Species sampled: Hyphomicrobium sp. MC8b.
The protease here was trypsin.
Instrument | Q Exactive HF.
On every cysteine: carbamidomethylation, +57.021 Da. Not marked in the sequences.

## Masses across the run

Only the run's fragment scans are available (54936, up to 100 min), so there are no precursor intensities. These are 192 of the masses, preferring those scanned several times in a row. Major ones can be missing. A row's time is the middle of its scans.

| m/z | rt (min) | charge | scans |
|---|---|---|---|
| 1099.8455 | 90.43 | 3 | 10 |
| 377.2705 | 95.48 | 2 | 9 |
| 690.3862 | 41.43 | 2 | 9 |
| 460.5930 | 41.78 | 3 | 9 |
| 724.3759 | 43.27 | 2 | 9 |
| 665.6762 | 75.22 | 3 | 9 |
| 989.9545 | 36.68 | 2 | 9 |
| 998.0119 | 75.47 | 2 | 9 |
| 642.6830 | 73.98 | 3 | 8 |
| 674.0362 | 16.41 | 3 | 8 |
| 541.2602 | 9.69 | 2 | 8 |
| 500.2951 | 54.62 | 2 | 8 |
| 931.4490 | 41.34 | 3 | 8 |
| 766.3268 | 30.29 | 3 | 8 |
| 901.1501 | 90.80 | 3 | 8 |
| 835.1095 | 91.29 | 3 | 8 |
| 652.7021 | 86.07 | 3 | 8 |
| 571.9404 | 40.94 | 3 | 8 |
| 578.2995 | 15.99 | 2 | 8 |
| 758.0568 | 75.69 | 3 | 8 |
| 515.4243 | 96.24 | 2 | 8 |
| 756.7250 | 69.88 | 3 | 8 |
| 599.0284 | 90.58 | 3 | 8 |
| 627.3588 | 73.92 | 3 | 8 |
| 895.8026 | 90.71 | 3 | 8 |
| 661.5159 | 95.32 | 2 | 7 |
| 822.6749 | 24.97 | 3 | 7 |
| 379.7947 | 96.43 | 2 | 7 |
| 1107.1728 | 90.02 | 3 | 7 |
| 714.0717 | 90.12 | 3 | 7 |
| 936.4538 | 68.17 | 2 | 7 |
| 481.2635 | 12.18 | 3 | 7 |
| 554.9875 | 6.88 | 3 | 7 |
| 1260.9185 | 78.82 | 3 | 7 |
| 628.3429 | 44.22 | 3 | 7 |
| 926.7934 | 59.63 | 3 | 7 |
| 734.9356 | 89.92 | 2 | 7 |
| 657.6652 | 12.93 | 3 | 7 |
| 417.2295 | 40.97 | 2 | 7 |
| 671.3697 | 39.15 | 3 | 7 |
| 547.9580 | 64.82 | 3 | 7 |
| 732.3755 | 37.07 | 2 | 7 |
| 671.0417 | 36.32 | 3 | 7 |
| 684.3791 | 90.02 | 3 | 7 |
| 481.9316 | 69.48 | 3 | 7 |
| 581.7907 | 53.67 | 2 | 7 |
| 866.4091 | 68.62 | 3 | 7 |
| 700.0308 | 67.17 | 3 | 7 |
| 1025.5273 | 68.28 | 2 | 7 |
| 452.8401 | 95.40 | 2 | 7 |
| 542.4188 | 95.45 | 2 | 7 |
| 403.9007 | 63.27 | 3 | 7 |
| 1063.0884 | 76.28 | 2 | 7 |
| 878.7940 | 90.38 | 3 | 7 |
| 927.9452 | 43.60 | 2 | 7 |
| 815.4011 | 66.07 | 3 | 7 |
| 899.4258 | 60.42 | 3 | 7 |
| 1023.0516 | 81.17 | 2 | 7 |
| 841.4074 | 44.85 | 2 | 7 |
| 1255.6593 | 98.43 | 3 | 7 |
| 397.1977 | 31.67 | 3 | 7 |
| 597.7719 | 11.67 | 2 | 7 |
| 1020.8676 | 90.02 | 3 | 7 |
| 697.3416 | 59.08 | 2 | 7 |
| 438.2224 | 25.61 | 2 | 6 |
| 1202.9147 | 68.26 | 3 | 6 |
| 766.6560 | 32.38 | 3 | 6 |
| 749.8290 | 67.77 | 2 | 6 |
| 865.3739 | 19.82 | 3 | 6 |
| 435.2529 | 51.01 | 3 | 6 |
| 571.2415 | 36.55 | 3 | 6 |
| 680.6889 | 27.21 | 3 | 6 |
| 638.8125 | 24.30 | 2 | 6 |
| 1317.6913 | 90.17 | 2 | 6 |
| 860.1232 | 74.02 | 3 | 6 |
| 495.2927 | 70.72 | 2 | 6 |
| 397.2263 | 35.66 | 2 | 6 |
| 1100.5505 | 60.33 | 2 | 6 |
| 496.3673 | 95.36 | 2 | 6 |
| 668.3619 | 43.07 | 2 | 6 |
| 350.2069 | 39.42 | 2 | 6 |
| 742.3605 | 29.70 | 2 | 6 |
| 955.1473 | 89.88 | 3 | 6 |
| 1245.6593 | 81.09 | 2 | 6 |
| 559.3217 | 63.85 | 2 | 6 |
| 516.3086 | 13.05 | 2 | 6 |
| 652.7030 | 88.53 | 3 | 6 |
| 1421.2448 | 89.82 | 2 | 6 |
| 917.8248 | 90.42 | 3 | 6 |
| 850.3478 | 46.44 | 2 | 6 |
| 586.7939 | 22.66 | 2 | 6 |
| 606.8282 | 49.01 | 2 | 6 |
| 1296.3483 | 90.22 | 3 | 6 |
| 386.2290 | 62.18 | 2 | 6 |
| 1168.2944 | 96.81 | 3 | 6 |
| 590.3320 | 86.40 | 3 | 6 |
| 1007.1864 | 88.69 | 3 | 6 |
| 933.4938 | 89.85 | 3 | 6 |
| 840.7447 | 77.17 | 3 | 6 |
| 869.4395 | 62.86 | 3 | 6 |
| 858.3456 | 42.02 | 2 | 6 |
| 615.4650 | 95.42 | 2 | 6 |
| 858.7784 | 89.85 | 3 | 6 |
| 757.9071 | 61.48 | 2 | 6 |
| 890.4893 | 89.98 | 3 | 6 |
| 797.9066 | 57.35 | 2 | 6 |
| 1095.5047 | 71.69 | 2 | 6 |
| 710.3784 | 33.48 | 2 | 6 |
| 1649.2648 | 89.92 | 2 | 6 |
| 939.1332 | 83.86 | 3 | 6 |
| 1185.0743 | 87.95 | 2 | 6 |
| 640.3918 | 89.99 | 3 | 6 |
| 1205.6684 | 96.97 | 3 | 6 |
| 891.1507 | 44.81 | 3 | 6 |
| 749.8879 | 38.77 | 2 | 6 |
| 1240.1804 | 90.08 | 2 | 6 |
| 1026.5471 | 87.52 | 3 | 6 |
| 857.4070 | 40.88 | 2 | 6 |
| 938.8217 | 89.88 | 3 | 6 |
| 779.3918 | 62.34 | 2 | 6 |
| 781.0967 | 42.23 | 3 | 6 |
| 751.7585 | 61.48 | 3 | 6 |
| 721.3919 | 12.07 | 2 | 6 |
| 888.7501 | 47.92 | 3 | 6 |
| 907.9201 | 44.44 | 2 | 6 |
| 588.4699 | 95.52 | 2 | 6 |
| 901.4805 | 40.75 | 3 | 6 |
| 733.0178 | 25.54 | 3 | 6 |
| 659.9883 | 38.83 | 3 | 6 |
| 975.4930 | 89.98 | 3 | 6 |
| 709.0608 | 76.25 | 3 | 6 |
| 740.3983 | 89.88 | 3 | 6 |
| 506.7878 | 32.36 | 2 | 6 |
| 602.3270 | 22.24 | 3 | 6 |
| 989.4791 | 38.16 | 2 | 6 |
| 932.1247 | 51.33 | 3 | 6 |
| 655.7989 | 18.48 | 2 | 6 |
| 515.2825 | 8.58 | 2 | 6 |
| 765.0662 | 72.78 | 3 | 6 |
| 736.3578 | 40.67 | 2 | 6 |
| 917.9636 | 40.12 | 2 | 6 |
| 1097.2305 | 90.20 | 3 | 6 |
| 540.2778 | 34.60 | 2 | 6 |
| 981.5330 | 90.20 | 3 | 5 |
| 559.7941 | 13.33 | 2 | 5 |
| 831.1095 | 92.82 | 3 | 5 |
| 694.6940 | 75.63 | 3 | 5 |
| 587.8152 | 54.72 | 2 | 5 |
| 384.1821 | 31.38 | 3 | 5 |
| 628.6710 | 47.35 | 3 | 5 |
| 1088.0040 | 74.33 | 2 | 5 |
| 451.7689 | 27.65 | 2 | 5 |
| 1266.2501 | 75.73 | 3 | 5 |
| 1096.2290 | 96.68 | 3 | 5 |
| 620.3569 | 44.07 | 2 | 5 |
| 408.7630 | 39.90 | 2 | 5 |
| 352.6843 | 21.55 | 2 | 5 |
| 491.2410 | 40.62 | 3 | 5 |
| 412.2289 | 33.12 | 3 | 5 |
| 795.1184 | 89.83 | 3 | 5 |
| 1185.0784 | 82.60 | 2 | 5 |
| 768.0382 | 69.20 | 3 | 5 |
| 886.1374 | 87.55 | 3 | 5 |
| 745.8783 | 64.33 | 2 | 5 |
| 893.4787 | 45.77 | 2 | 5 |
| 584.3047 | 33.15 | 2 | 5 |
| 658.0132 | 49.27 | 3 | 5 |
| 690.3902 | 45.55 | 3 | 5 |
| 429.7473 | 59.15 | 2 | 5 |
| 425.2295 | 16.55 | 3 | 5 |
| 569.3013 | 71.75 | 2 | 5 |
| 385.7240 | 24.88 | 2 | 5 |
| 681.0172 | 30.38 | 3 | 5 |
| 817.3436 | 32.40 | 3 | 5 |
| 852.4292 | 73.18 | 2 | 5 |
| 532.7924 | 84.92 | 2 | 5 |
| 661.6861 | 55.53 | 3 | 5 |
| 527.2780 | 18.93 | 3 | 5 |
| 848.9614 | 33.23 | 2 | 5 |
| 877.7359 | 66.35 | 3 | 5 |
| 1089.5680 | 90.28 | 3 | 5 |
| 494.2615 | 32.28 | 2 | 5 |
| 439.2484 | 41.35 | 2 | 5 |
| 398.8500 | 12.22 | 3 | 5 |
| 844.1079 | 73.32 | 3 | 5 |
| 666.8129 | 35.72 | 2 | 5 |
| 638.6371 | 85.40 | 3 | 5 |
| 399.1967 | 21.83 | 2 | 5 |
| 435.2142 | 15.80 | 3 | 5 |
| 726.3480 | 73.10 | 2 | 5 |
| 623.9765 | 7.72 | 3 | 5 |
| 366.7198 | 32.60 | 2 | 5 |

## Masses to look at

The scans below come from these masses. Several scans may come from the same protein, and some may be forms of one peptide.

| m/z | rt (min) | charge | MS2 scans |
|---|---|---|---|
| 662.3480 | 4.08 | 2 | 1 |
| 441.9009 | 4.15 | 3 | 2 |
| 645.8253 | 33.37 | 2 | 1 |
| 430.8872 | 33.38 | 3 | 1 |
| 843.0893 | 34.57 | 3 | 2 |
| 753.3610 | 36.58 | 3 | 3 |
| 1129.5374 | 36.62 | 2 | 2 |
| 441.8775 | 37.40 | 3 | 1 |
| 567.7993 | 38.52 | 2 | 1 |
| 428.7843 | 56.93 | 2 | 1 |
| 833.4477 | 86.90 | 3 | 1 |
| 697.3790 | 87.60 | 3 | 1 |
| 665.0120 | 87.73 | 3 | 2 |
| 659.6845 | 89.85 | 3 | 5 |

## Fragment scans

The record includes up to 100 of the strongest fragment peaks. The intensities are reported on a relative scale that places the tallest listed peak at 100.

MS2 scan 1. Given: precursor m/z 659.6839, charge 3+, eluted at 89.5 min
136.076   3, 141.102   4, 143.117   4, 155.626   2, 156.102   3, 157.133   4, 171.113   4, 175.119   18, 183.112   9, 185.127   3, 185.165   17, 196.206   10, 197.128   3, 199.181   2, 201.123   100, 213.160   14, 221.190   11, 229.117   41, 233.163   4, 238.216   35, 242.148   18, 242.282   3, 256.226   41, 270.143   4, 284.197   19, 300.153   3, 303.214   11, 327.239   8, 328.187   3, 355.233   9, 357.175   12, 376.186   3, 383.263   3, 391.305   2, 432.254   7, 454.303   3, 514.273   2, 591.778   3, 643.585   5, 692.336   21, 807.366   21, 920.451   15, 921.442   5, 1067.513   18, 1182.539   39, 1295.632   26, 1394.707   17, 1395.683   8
Likeliest peptide: DLAGLIVIDFIDMEEKR - 0.99
From: Ribonuclease E (rne, N0B2L6, Hyphomicrobium denitrificans)
Peak labels:
int(GL-CO): 143.12
int(LA-CO): 157.13
int(GL): 171.11
y1: 175.12
int(LA): 185.13
int(IV-CO): 185.17
a2: 201.12
int(IV): 213.16
b2: 229.12
int(LAG): 242.15
int(GLI): 284.20
b3: 300.15
y2: 303.21
int(VID): 328.19
int(LAGL): 355.23
b4: 357.18
int(IDF): 376.19
int(GLIV): 383.26
y3: 432.25
y9 2+: 591.78
y5: 692.34
y6: 807.37
y7: 920.45
y8: 1067.51
y9: 1182.54
y10: 1295.63
y11: 1394.71

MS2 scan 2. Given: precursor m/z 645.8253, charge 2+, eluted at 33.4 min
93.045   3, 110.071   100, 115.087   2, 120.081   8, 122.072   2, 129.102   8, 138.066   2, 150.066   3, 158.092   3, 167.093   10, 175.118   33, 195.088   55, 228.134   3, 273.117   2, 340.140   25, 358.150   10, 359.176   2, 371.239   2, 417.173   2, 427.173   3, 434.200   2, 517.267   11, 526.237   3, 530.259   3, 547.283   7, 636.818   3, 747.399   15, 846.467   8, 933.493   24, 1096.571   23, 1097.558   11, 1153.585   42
Likeliest peptide: HGYSVTVLGSDR - 0.99
From: Ribonuclease E (rne, N0B2L6, Hyphomicrobium denitrificans)
Peak labels:
imm. H: 110.07
y1-NH3: 158.09
a2: 167.09
y1: 175.12
b2: 195.09
y2-NH3: 273.12
b3-H2O: 340.14
b3: 358.15
y4-NH3: 417.17
b4-H2O: 427.17
y4: 434.20
b5-H2O: 526.24
y5-NH3: 530.26
y5: 547.28
precursor-H2O 2+: 636.82
y7: 747.40
y8: 846.47
y9: 933.49
y10: 1096.57
y11: 1153.59

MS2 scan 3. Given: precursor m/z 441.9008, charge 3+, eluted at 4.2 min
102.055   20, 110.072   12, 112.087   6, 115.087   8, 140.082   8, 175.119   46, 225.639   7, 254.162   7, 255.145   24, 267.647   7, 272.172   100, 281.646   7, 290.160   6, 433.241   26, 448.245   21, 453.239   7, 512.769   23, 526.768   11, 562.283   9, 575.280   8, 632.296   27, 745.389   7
Likeliest peptide: RRHEIGSSEPR - 0.99
From: Ribonuclease E (rne, N0B2L6, Hyphomicrobium denitrificans)
Peak labels:
imm. E: 102.06
imm. H: 110.07
imm. R-NH3: 112.09
y1: 175.12
b3 2+: 225.64
y2-H2O: 254.16
y2-NH3: 255.15
y2: 272.17
b4-NH3 2+: 281.65
b4 2+: 290.16
b3-NH3: 433.24
b8-H2O 2+: 453.24
b9 2+: 526.77
b4-NH3: 562.28
y5: 575.28
y6: 632.30
y7: 745.39

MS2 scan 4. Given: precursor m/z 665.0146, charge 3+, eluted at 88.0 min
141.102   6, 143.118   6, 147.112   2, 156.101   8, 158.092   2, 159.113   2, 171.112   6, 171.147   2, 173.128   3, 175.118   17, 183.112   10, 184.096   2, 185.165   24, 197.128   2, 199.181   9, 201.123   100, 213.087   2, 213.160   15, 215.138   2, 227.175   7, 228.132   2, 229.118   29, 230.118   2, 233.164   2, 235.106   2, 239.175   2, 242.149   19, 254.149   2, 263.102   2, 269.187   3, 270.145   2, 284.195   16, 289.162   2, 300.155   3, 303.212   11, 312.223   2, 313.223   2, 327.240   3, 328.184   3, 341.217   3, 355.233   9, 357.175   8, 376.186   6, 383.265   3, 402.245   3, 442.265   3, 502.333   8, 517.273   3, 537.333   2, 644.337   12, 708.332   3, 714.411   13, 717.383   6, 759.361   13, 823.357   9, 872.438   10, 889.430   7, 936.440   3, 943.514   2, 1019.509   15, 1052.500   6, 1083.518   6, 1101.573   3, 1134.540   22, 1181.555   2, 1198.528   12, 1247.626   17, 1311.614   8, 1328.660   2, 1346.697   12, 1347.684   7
Against scan 1, the neutral mass is about 15.99 Da heavier. Shared peaks include that scan's b2, b3, b4, y1 and y2. Shifted by that mass: that scan's y5 to 708.33, y6 to 823.36, y7 to 936.44, y8 to 1083.52, y9 to 1198.53.
Likeliest peptide: DLAGLIVIDFIDM(ox)EEKR - 0.99
From: Ribonuclease E (rne, N0B2L6, Hyphomicrobium denitrificans)
Peak labels:
y1-NH3: 158.09
y1: 175.12
a2: 201.12
b2: 229.12
int(LAG): 242.15
int(GLI): 284.20
b3: 300.16
y2: 303.21
int(VID): 328.18
int(LAGL): 355.23
b4: 357.18
int(IDF): 376.19
int(GLIV): 383.27
y5-CH4SO: 644.34
y5: 708.33
y6-CH4SO: 759.36
y6: 823.36
y7-CH4SO: 872.44
y7: 936.44
y8-CH4SO: 1019.51
y8: 1083.52
y9-CH4SO: 1134.54
y9: 1198.53
y10-CH4SO: 1247.63
y10: 1311.61
y11-CH4SO: 1346.70

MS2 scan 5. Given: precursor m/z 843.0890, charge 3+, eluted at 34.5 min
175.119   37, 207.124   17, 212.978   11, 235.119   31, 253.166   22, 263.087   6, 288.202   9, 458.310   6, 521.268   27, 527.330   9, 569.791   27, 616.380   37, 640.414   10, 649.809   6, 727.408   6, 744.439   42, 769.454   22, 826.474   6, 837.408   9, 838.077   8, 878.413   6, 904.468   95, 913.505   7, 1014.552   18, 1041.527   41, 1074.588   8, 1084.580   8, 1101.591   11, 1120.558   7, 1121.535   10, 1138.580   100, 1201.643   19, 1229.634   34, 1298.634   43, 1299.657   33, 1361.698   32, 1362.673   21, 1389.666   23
Likeliest peptide: LRTGVLEGSTSQCPHCQGTGIIR - 0.99
From: Ribonuclease E (rne, N0B2L6, Hyphomicrobium denitrificans)
Peak labels:
y1: 175.12
int(PH-CO): 207.12
int(PH): 235.12
b2-NH3: 253.17
y2: 288.20
y4: 458.31
y9 2+: 521.27
b5: 527.33
y10 2+: 569.79
y6: 616.38
b6: 640.41
y11 2+: 649.81
y7-NH3: 727.41
y7: 744.44
b7: 769.45
b8: 826.47
precursor-NH3 3+: 837.41
y8: 904.47
b9: 913.51
b10: 1014.55
y9: 1041.53
b11-NH3: 1084.58
b11: 1101.59
y10-H2O: 1120.56
y10: 1138.58
b12: 1229.63
b13: 1389.67

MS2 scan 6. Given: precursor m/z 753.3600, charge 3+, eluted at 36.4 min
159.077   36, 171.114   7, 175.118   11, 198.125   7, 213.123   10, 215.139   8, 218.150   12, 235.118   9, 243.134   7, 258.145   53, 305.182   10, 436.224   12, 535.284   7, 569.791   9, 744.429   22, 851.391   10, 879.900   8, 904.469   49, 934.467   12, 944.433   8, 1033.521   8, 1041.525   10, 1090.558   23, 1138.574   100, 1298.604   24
Relative to scan 5, this peptide measures about 269.19 Da lighter. The peaks in common include scan 5's y1, y7, y8, y9, y10 and y10 2+. Moved by the same mass: that scan's b5 to 258.15 (b3 here).
Likeliest peptide: TGVLEGSTSQCPHCQGTGIIR - 0.99
From: Ribonuclease E (rne, N0B2L6, Hyphomicrobium denitrificans)
Peak labels:
b2: 159.08
y1: 175.12
int(LE-CO): 215.14
int(PH): 235.12
int(LE): 243.13
b3: 258.15
y10 2+: 569.79
y7: 744.43
y15 2+: 851.39
y16 2+: 879.90
y8: 904.47
y17 2+: 944.43
y9: 1041.53
y10: 1138.57
y11: 1298.60

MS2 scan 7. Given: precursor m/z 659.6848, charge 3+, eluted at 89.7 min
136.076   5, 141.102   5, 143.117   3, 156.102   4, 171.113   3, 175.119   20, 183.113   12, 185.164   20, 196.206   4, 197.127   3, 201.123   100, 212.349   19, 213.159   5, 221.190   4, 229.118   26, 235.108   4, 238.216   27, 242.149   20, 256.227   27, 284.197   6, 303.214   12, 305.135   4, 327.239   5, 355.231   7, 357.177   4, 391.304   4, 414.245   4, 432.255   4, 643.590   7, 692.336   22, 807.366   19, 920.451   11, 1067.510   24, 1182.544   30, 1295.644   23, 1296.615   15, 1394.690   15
The same precursor as scan 1 and at about the same time. Recurring here: scan 1's y2, y3, y5, y6, y7, y8, y9 and y11.
Likeliest peptide: DLAGLIVIDFIDMEEKR - 0.99
From: Ribonuclease E (rne, N0B2L6, Hyphomicrobium denitrificans)
Peak labels:
int(GL-CO): 143.12
int(GL): 171.11
y1: 175.12
int(IV-CO): 185.16
a2: 201.12
int(IV): 213.16
b2: 229.12
int(LAG): 242.15
int(GLI): 284.20
y2: 303.21
int(LAGL): 355.23
b4: 357.18
y3-H2O: 414.25
y3: 432.26
y5: 692.34
y6: 807.37
y7: 920.45
y8: 1067.51
y9: 1182.54
y11: 1394.69

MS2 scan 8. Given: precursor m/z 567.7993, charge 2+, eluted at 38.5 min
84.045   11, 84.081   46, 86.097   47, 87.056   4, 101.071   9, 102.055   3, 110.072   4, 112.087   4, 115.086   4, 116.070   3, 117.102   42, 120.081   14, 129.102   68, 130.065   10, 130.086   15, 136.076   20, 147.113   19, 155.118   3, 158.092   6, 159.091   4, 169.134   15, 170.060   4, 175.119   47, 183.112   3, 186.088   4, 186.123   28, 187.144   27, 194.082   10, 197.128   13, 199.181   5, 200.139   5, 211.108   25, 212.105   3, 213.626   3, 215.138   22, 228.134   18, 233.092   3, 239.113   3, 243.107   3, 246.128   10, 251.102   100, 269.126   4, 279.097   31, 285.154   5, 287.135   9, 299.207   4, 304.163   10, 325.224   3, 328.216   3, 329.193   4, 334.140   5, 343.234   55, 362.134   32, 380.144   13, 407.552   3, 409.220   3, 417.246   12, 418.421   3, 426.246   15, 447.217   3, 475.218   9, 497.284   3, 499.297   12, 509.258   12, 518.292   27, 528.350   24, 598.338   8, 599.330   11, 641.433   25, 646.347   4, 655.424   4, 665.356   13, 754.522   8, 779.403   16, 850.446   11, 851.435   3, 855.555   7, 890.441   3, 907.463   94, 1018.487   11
Likeliest peptide: VQGANFTVE(me)R - 0.25; alternatively another sequence or form - 0.75
From: Ribonuclease E (rne, N0B2L6, Hyphomicrobium denitrificans), if the peptide is right
Peak labels:
imm. Q-NH3: 84.05
imm. N: 87.06
imm. Q: 101.07
imm. R-NH3: 112.09
imm. F: 120.08
y1-NH3: 158.09
y1: 175.12
a2: 200.14
b2-NH3: 211.11
b2: 228.13
int(GAN): 243.11
b3: 285.15
y3: 417.25
y9-H2O 2+: 509.26
y4: 518.29
y5: 665.36
y6: 779.40
y7: 850.45
y8-NH3: 890.44
y8: 907.46
y9-NH3: 1018.49

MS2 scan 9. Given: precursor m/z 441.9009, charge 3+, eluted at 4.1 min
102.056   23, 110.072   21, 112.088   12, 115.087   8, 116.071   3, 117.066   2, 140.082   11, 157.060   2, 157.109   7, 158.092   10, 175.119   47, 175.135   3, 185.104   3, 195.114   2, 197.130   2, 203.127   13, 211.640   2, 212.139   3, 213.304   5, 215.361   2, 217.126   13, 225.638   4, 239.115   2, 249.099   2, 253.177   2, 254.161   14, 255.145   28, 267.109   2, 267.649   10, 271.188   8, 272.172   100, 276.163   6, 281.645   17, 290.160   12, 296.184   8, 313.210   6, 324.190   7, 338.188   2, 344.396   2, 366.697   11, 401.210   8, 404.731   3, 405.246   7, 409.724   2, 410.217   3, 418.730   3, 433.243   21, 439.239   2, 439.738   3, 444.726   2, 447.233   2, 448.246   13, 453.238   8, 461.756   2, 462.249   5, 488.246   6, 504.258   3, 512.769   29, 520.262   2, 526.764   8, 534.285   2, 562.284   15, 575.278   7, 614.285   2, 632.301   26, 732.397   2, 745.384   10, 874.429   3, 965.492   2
Same precursor as scan 3 and at about the same time. Shared peaks include that scan's b3 2+, b4 2+, b9 2+, y1, y2, y5, y6 and y7.
Likeliest peptide: RRHEIGSSEPR - 0.99
From: Ribonuclease E (rne, N0B2L6, Hyphomicrobium denitrificans)
Peak labels:
imm. E: 102.06
imm. H: 110.07
imm. R-NH3: 112.09
b2 2+: 157.11
y1-NH3: 158.09
y1: 175.12
b3-NH3 2+: 217.13
b3 2+: 225.64
int(HE-CO): 239.12
int(HE-H2O): 249.10
y2-H2O: 254.16
y2-NH3: 255.15
int(HE): 267.11
y2: 272.17
b4-NH3 2+: 281.65
b4 2+: 290.16
b2-NH3: 296.18
b2: 313.21
b5-NH3 2+: 338.19
b6-NH3 2+: 366.70
y3: 401.21
b7-H2O 2+: 409.72
b7-NH3 2+: 410.22
b7 2+: 418.73
b3-NH3: 433.24
b8-H2O 2+: 453.24
b8 2+: 462.25
y4: 488.25
b9 2+: 526.76
b4-NH3: 562.28
y5: 575.28
y6-H2O: 614.29
y6: 632.30
b6-NH3: 732.40
y7: 745.38
y8: 874.43

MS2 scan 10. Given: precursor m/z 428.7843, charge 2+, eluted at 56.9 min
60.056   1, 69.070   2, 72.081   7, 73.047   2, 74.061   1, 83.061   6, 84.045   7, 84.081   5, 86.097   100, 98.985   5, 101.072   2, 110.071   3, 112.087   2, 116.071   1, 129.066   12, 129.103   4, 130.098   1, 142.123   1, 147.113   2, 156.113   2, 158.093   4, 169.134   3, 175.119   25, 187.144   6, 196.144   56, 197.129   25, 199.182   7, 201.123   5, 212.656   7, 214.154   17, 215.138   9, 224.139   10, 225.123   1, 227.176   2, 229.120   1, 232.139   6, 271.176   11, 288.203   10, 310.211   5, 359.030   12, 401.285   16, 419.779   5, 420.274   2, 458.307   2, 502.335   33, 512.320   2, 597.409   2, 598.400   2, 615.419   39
Likeliest peptide: QILTILR - 0.99
Peak labels:
imm. T: 74.06
imm. Q-NH3: 84.05
imm. L/I: 86.10
a1: 101.07
imm. R-NH3: 112.09
y1-NH3: 158.09
y1: 175.12
int(LT-CO): 187.14
int(LT-H2O): 197.13
int(IL-CO): 199.18
a2: 214.15
int(LT): 215.14
b2-H2O: 224.14
b2-NH3: 225.12
int(IL): 227.18
y2-NH3: 271.18
y2: 288.20
y3: 401.29
precursor-H2O 2+: 419.78
precursor-NH3 2+: 420.27
y4: 502.34
y5-H2O: 597.41
y5: 615.42

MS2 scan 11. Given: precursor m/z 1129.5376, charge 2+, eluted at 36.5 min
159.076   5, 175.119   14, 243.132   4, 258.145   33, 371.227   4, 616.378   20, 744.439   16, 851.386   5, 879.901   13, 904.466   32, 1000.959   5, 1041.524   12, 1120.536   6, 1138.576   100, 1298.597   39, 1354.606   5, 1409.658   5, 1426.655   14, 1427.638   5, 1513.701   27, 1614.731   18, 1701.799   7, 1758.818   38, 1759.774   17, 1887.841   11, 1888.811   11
Same neutral mass as scan 6, in a different charge state and at about the same time. Recurring here: that scan's y1, y7, y8, y9, y10, y11, y15 2+ and y16 2+.
Likeliest peptide: TGVLEGSTSQCPHCQGTGIIR - 0.99
From: Ribonuclease E (rne, N0B2L6, Hyphomicrobium denitrificans)
Peak labels:
b2: 159.08
y1: 175.12
int(LE): 243.13
b3: 258.15
b4: 371.23
y6: 616.38
y7: 744.44
y15 2+: 851.39
y16 2+: 879.90
y8: 904.47
y18 2+: 1000.96
y9: 1041.52
precursor-H2O 2+: 1120.54
y10: 1138.58
y11: 1298.60
b13: 1354.61
y12-NH3: 1409.66
y12: 1426.66
y13: 1513.70
y14: 1614.73
y15: 1701.80
y16: 1758.82
y17: 1887.84

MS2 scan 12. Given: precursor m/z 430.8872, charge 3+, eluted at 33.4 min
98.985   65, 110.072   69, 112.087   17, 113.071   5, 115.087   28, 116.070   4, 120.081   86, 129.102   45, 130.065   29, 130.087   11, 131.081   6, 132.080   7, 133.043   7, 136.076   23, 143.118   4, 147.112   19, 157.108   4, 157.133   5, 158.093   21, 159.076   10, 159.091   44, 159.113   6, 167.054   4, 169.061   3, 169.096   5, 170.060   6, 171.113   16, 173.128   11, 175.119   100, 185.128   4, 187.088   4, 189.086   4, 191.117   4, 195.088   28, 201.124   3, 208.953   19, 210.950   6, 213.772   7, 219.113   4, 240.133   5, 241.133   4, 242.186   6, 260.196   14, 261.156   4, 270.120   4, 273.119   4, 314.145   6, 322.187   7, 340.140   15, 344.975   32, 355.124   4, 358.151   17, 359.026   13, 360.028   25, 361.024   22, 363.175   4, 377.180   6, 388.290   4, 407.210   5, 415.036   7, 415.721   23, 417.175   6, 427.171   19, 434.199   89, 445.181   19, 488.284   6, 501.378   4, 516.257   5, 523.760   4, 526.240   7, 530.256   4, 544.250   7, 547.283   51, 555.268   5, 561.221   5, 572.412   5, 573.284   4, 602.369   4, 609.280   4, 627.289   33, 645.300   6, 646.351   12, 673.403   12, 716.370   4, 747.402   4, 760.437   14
Same neutral mass as scan 2, in a different charge state and at about the same time. The peaks in common include that scan's b2, b3, y1, y4, y5 and y7.
Likeliest peptide: HGYSVTVLGSDR - 0.99
From: Ribonuclease E (rne, N0B2L6, Hyphomicrobium denitrificans)
Peak labels:
imm. H: 110.07
imm. R-NH3: 112.09
imm. Y: 136.08
int(LG-CO): 143.12
y1-H2O: 157.11
y1-NH3: 158.09
int(LG): 171.11
int(VT-CO): 173.13
y1: 175.12
b2: 195.09
int(VT): 201.12
y2-NH3: 273.12
b6-H2O 2+: 314.15
b3-H2O: 340.14
b3: 358.15
y3: 377.18
y4-NH3: 417.18
b4-H2O: 427.17
y4: 434.20
b4: 445.18
a5: 516.26
b5-H2O: 526.24
y5-NH3: 530.26
b5: 544.25
y5: 547.28
b6-H2O: 627.29
b6: 645.30
y6: 646.35
y7: 747.40

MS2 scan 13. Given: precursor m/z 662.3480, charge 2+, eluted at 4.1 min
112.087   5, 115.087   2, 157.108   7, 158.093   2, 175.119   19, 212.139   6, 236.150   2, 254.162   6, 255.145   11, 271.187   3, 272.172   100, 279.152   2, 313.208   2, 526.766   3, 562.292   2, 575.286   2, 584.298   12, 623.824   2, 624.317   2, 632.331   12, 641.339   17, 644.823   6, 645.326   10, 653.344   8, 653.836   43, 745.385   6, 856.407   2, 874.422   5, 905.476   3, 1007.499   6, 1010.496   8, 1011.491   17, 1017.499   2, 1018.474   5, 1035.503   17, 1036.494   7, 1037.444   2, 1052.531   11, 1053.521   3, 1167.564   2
Same neutral mass as scan 9, at another charge and at about the same time. Shared peaks include that scan's b2, b9 2+, y1, y2, y5, y7 and y8.
Likeliest peptide: RRHEIGSSEPR - 0.99
From: Ribonuclease E (rne, N0B2L6, Hyphomicrobium denitrificans)
Peak labels:
imm. R-NH3: 112.09
y1-H2O: 157.11
y1-NH3: 158.09
y1: 175.12
y2-H2O: 254.16
y2-NH3: 255.15
y2: 272.17
b2: 313.21
b9 2+: 526.77
b4-NH3: 562.29
y5: 575.29
y10 2+: 584.30
precursor-H2O 2+: 653.34
precursor-NH3 2+: 653.84
y7: 745.39
y8-H2O: 856.41
y8: 874.42
b8-H2O: 905.48
y9: 1011.49
b9-NH3: 1035.50
b9: 1052.53
y10: 1167.56

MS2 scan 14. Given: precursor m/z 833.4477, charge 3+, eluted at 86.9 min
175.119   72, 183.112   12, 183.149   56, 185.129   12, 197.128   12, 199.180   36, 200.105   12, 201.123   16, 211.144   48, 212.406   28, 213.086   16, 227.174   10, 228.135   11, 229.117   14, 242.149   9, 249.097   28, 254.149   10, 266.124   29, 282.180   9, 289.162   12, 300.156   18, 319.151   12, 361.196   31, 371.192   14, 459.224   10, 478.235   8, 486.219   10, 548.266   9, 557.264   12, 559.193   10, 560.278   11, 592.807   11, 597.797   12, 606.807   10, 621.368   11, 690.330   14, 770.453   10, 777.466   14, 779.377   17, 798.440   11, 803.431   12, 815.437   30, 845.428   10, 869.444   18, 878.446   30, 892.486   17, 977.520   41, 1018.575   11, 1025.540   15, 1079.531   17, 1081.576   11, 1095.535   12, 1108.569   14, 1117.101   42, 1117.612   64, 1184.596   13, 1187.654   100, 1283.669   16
Likeliest peptide: not identified

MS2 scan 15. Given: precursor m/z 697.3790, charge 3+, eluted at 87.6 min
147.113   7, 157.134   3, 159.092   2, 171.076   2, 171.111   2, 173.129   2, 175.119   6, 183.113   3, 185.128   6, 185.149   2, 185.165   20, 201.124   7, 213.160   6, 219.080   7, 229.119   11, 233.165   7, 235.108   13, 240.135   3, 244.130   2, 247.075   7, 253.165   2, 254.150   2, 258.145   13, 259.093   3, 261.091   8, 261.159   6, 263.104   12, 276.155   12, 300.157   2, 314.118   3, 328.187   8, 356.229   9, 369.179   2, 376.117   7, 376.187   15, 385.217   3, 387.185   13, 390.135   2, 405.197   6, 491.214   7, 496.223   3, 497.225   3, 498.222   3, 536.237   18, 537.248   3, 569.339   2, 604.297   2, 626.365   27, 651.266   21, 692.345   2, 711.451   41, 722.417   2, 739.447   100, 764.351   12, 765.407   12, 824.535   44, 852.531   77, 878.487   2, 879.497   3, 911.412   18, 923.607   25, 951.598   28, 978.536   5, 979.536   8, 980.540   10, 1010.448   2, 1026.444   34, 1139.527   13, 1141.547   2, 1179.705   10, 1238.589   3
Likeliest peptide: LRDLAGLIVIDFIDMEEK - 0.99
From: Ribonuclease E (rne, N0B2L6, Hyphomicrobium denitrificans)
Peak labels:
y1: 147.11
int(LA-CO): 157.13
int(GL): 171.11
int(LA): 185.13
int(IV-CO): 185.17
int(DL-CO): 201.12
int(IV): 213.16
int(DM-CO): 219.08
int(DL): 229.12
int(FI-CO): 233.17
int(DF-CO): 235.11
int(DM): 247.08
b2-NH3: 253.17
y2-H2O: 258.15
int(EE): 259.09
int(ME): 261.09
int(FI): 261.16
int(DF): 263.10
y2: 276.16
int(DLA): 300.16
int(VID): 328.19
int(DME): 376.12
int(IDF): 376.19
b3: 385.22
y3-H2O: 387.19
int(MEE): 390.14
y3: 405.20
int(DFID): 491.21
y4: 536.24
b5: 569.34
b6: 626.37
y5: 651.27
a7: 711.45
b7-NH3: 722.42
b7: 739.45
y6: 764.35
a8: 824.54
b8: 852.53
y7: 911.41
a9: 923.61
b9: 951.60
y8: 1026.44
y9: 1139.53
b11: 1179.71
y10: 1238.59

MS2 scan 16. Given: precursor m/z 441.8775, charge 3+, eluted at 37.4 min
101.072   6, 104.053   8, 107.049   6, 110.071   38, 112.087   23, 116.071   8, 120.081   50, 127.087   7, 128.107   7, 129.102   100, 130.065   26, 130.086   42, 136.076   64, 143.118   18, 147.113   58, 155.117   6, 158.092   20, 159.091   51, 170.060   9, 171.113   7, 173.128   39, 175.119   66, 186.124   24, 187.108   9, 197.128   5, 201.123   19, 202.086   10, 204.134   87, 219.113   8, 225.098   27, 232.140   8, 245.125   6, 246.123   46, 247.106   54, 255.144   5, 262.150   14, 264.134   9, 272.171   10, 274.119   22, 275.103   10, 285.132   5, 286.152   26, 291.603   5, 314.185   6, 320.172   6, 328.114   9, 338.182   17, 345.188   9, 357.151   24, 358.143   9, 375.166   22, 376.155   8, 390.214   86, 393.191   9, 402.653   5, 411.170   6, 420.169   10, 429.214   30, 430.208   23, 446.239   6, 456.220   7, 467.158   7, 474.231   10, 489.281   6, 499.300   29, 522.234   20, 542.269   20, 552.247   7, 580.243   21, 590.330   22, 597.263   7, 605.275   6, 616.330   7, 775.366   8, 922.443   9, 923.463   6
Likeliest peptide: ISHFGLM(ox)EMSR - 0.99
From: Ribonuclease E (rne, N0B2L6, Hyphomicrobium denitrificans)
Peak labels:
imm. M: 104.05
imm. H: 110.07
imm. R-NH3: 112.09
imm. F: 120.08
y1-NH3: 158.09
a2: 173.13
y1: 175.12
b2: 201.12
y2-NH3: 245.13
y2: 262.15
b3-H2O: 320.17
b3: 338.18
y3: 393.19
y4: 522.23
b5: 542.27
y10-NH3 2+: 597.26
y5-CH4SO: 605.28
y8-CH4SO: 922.44

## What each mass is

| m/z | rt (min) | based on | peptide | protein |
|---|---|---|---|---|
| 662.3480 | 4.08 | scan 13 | RRHEIGSSEPR | rne |
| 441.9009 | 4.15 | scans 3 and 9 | RRHEIGSSEPR | rne |
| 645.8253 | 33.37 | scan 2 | HGYSVTVLGSDR | rne |
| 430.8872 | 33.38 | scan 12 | HGYSVTVLGSDR | rne |
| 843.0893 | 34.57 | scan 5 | LRTGVLEGSTSQCPHCQGTGIIR | rne |
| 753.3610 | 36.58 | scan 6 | TGVLEGSTSQCPHCQGTGIIR | rne |
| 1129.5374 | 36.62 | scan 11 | TGVLEGSTSQCPHCQGTGIIR | rne |
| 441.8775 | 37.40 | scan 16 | ISHFGLM(ox)EMSR | rne |
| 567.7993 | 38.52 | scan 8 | VQGANFTVE(me)R (only a guess) | rne, if the peptide is right |
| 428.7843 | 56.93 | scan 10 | QILTILR | - |
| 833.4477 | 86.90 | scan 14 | unlabelled | - |
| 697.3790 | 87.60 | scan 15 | LRDLAGLIVIDFIDMEEK | rne |
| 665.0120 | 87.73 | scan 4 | DLAGLIVIDFIDM(ox)EEKR | rne |
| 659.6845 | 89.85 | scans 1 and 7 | DLAGLIVIDFIDMEEKR | rne |

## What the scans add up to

- Scans 1, 2, 3, 4, 5, 6, 7, 9, 11, 12, 13, 15 and 16: 7 peptides of Ribonuclease E (rne, N0B2L6, Hyphomicrobium denitrificans). These scans cover residues 536-554, 579-589, 592-614, 666-677 and 957-967 of its 1003 residues. Scan 8 may belong here too.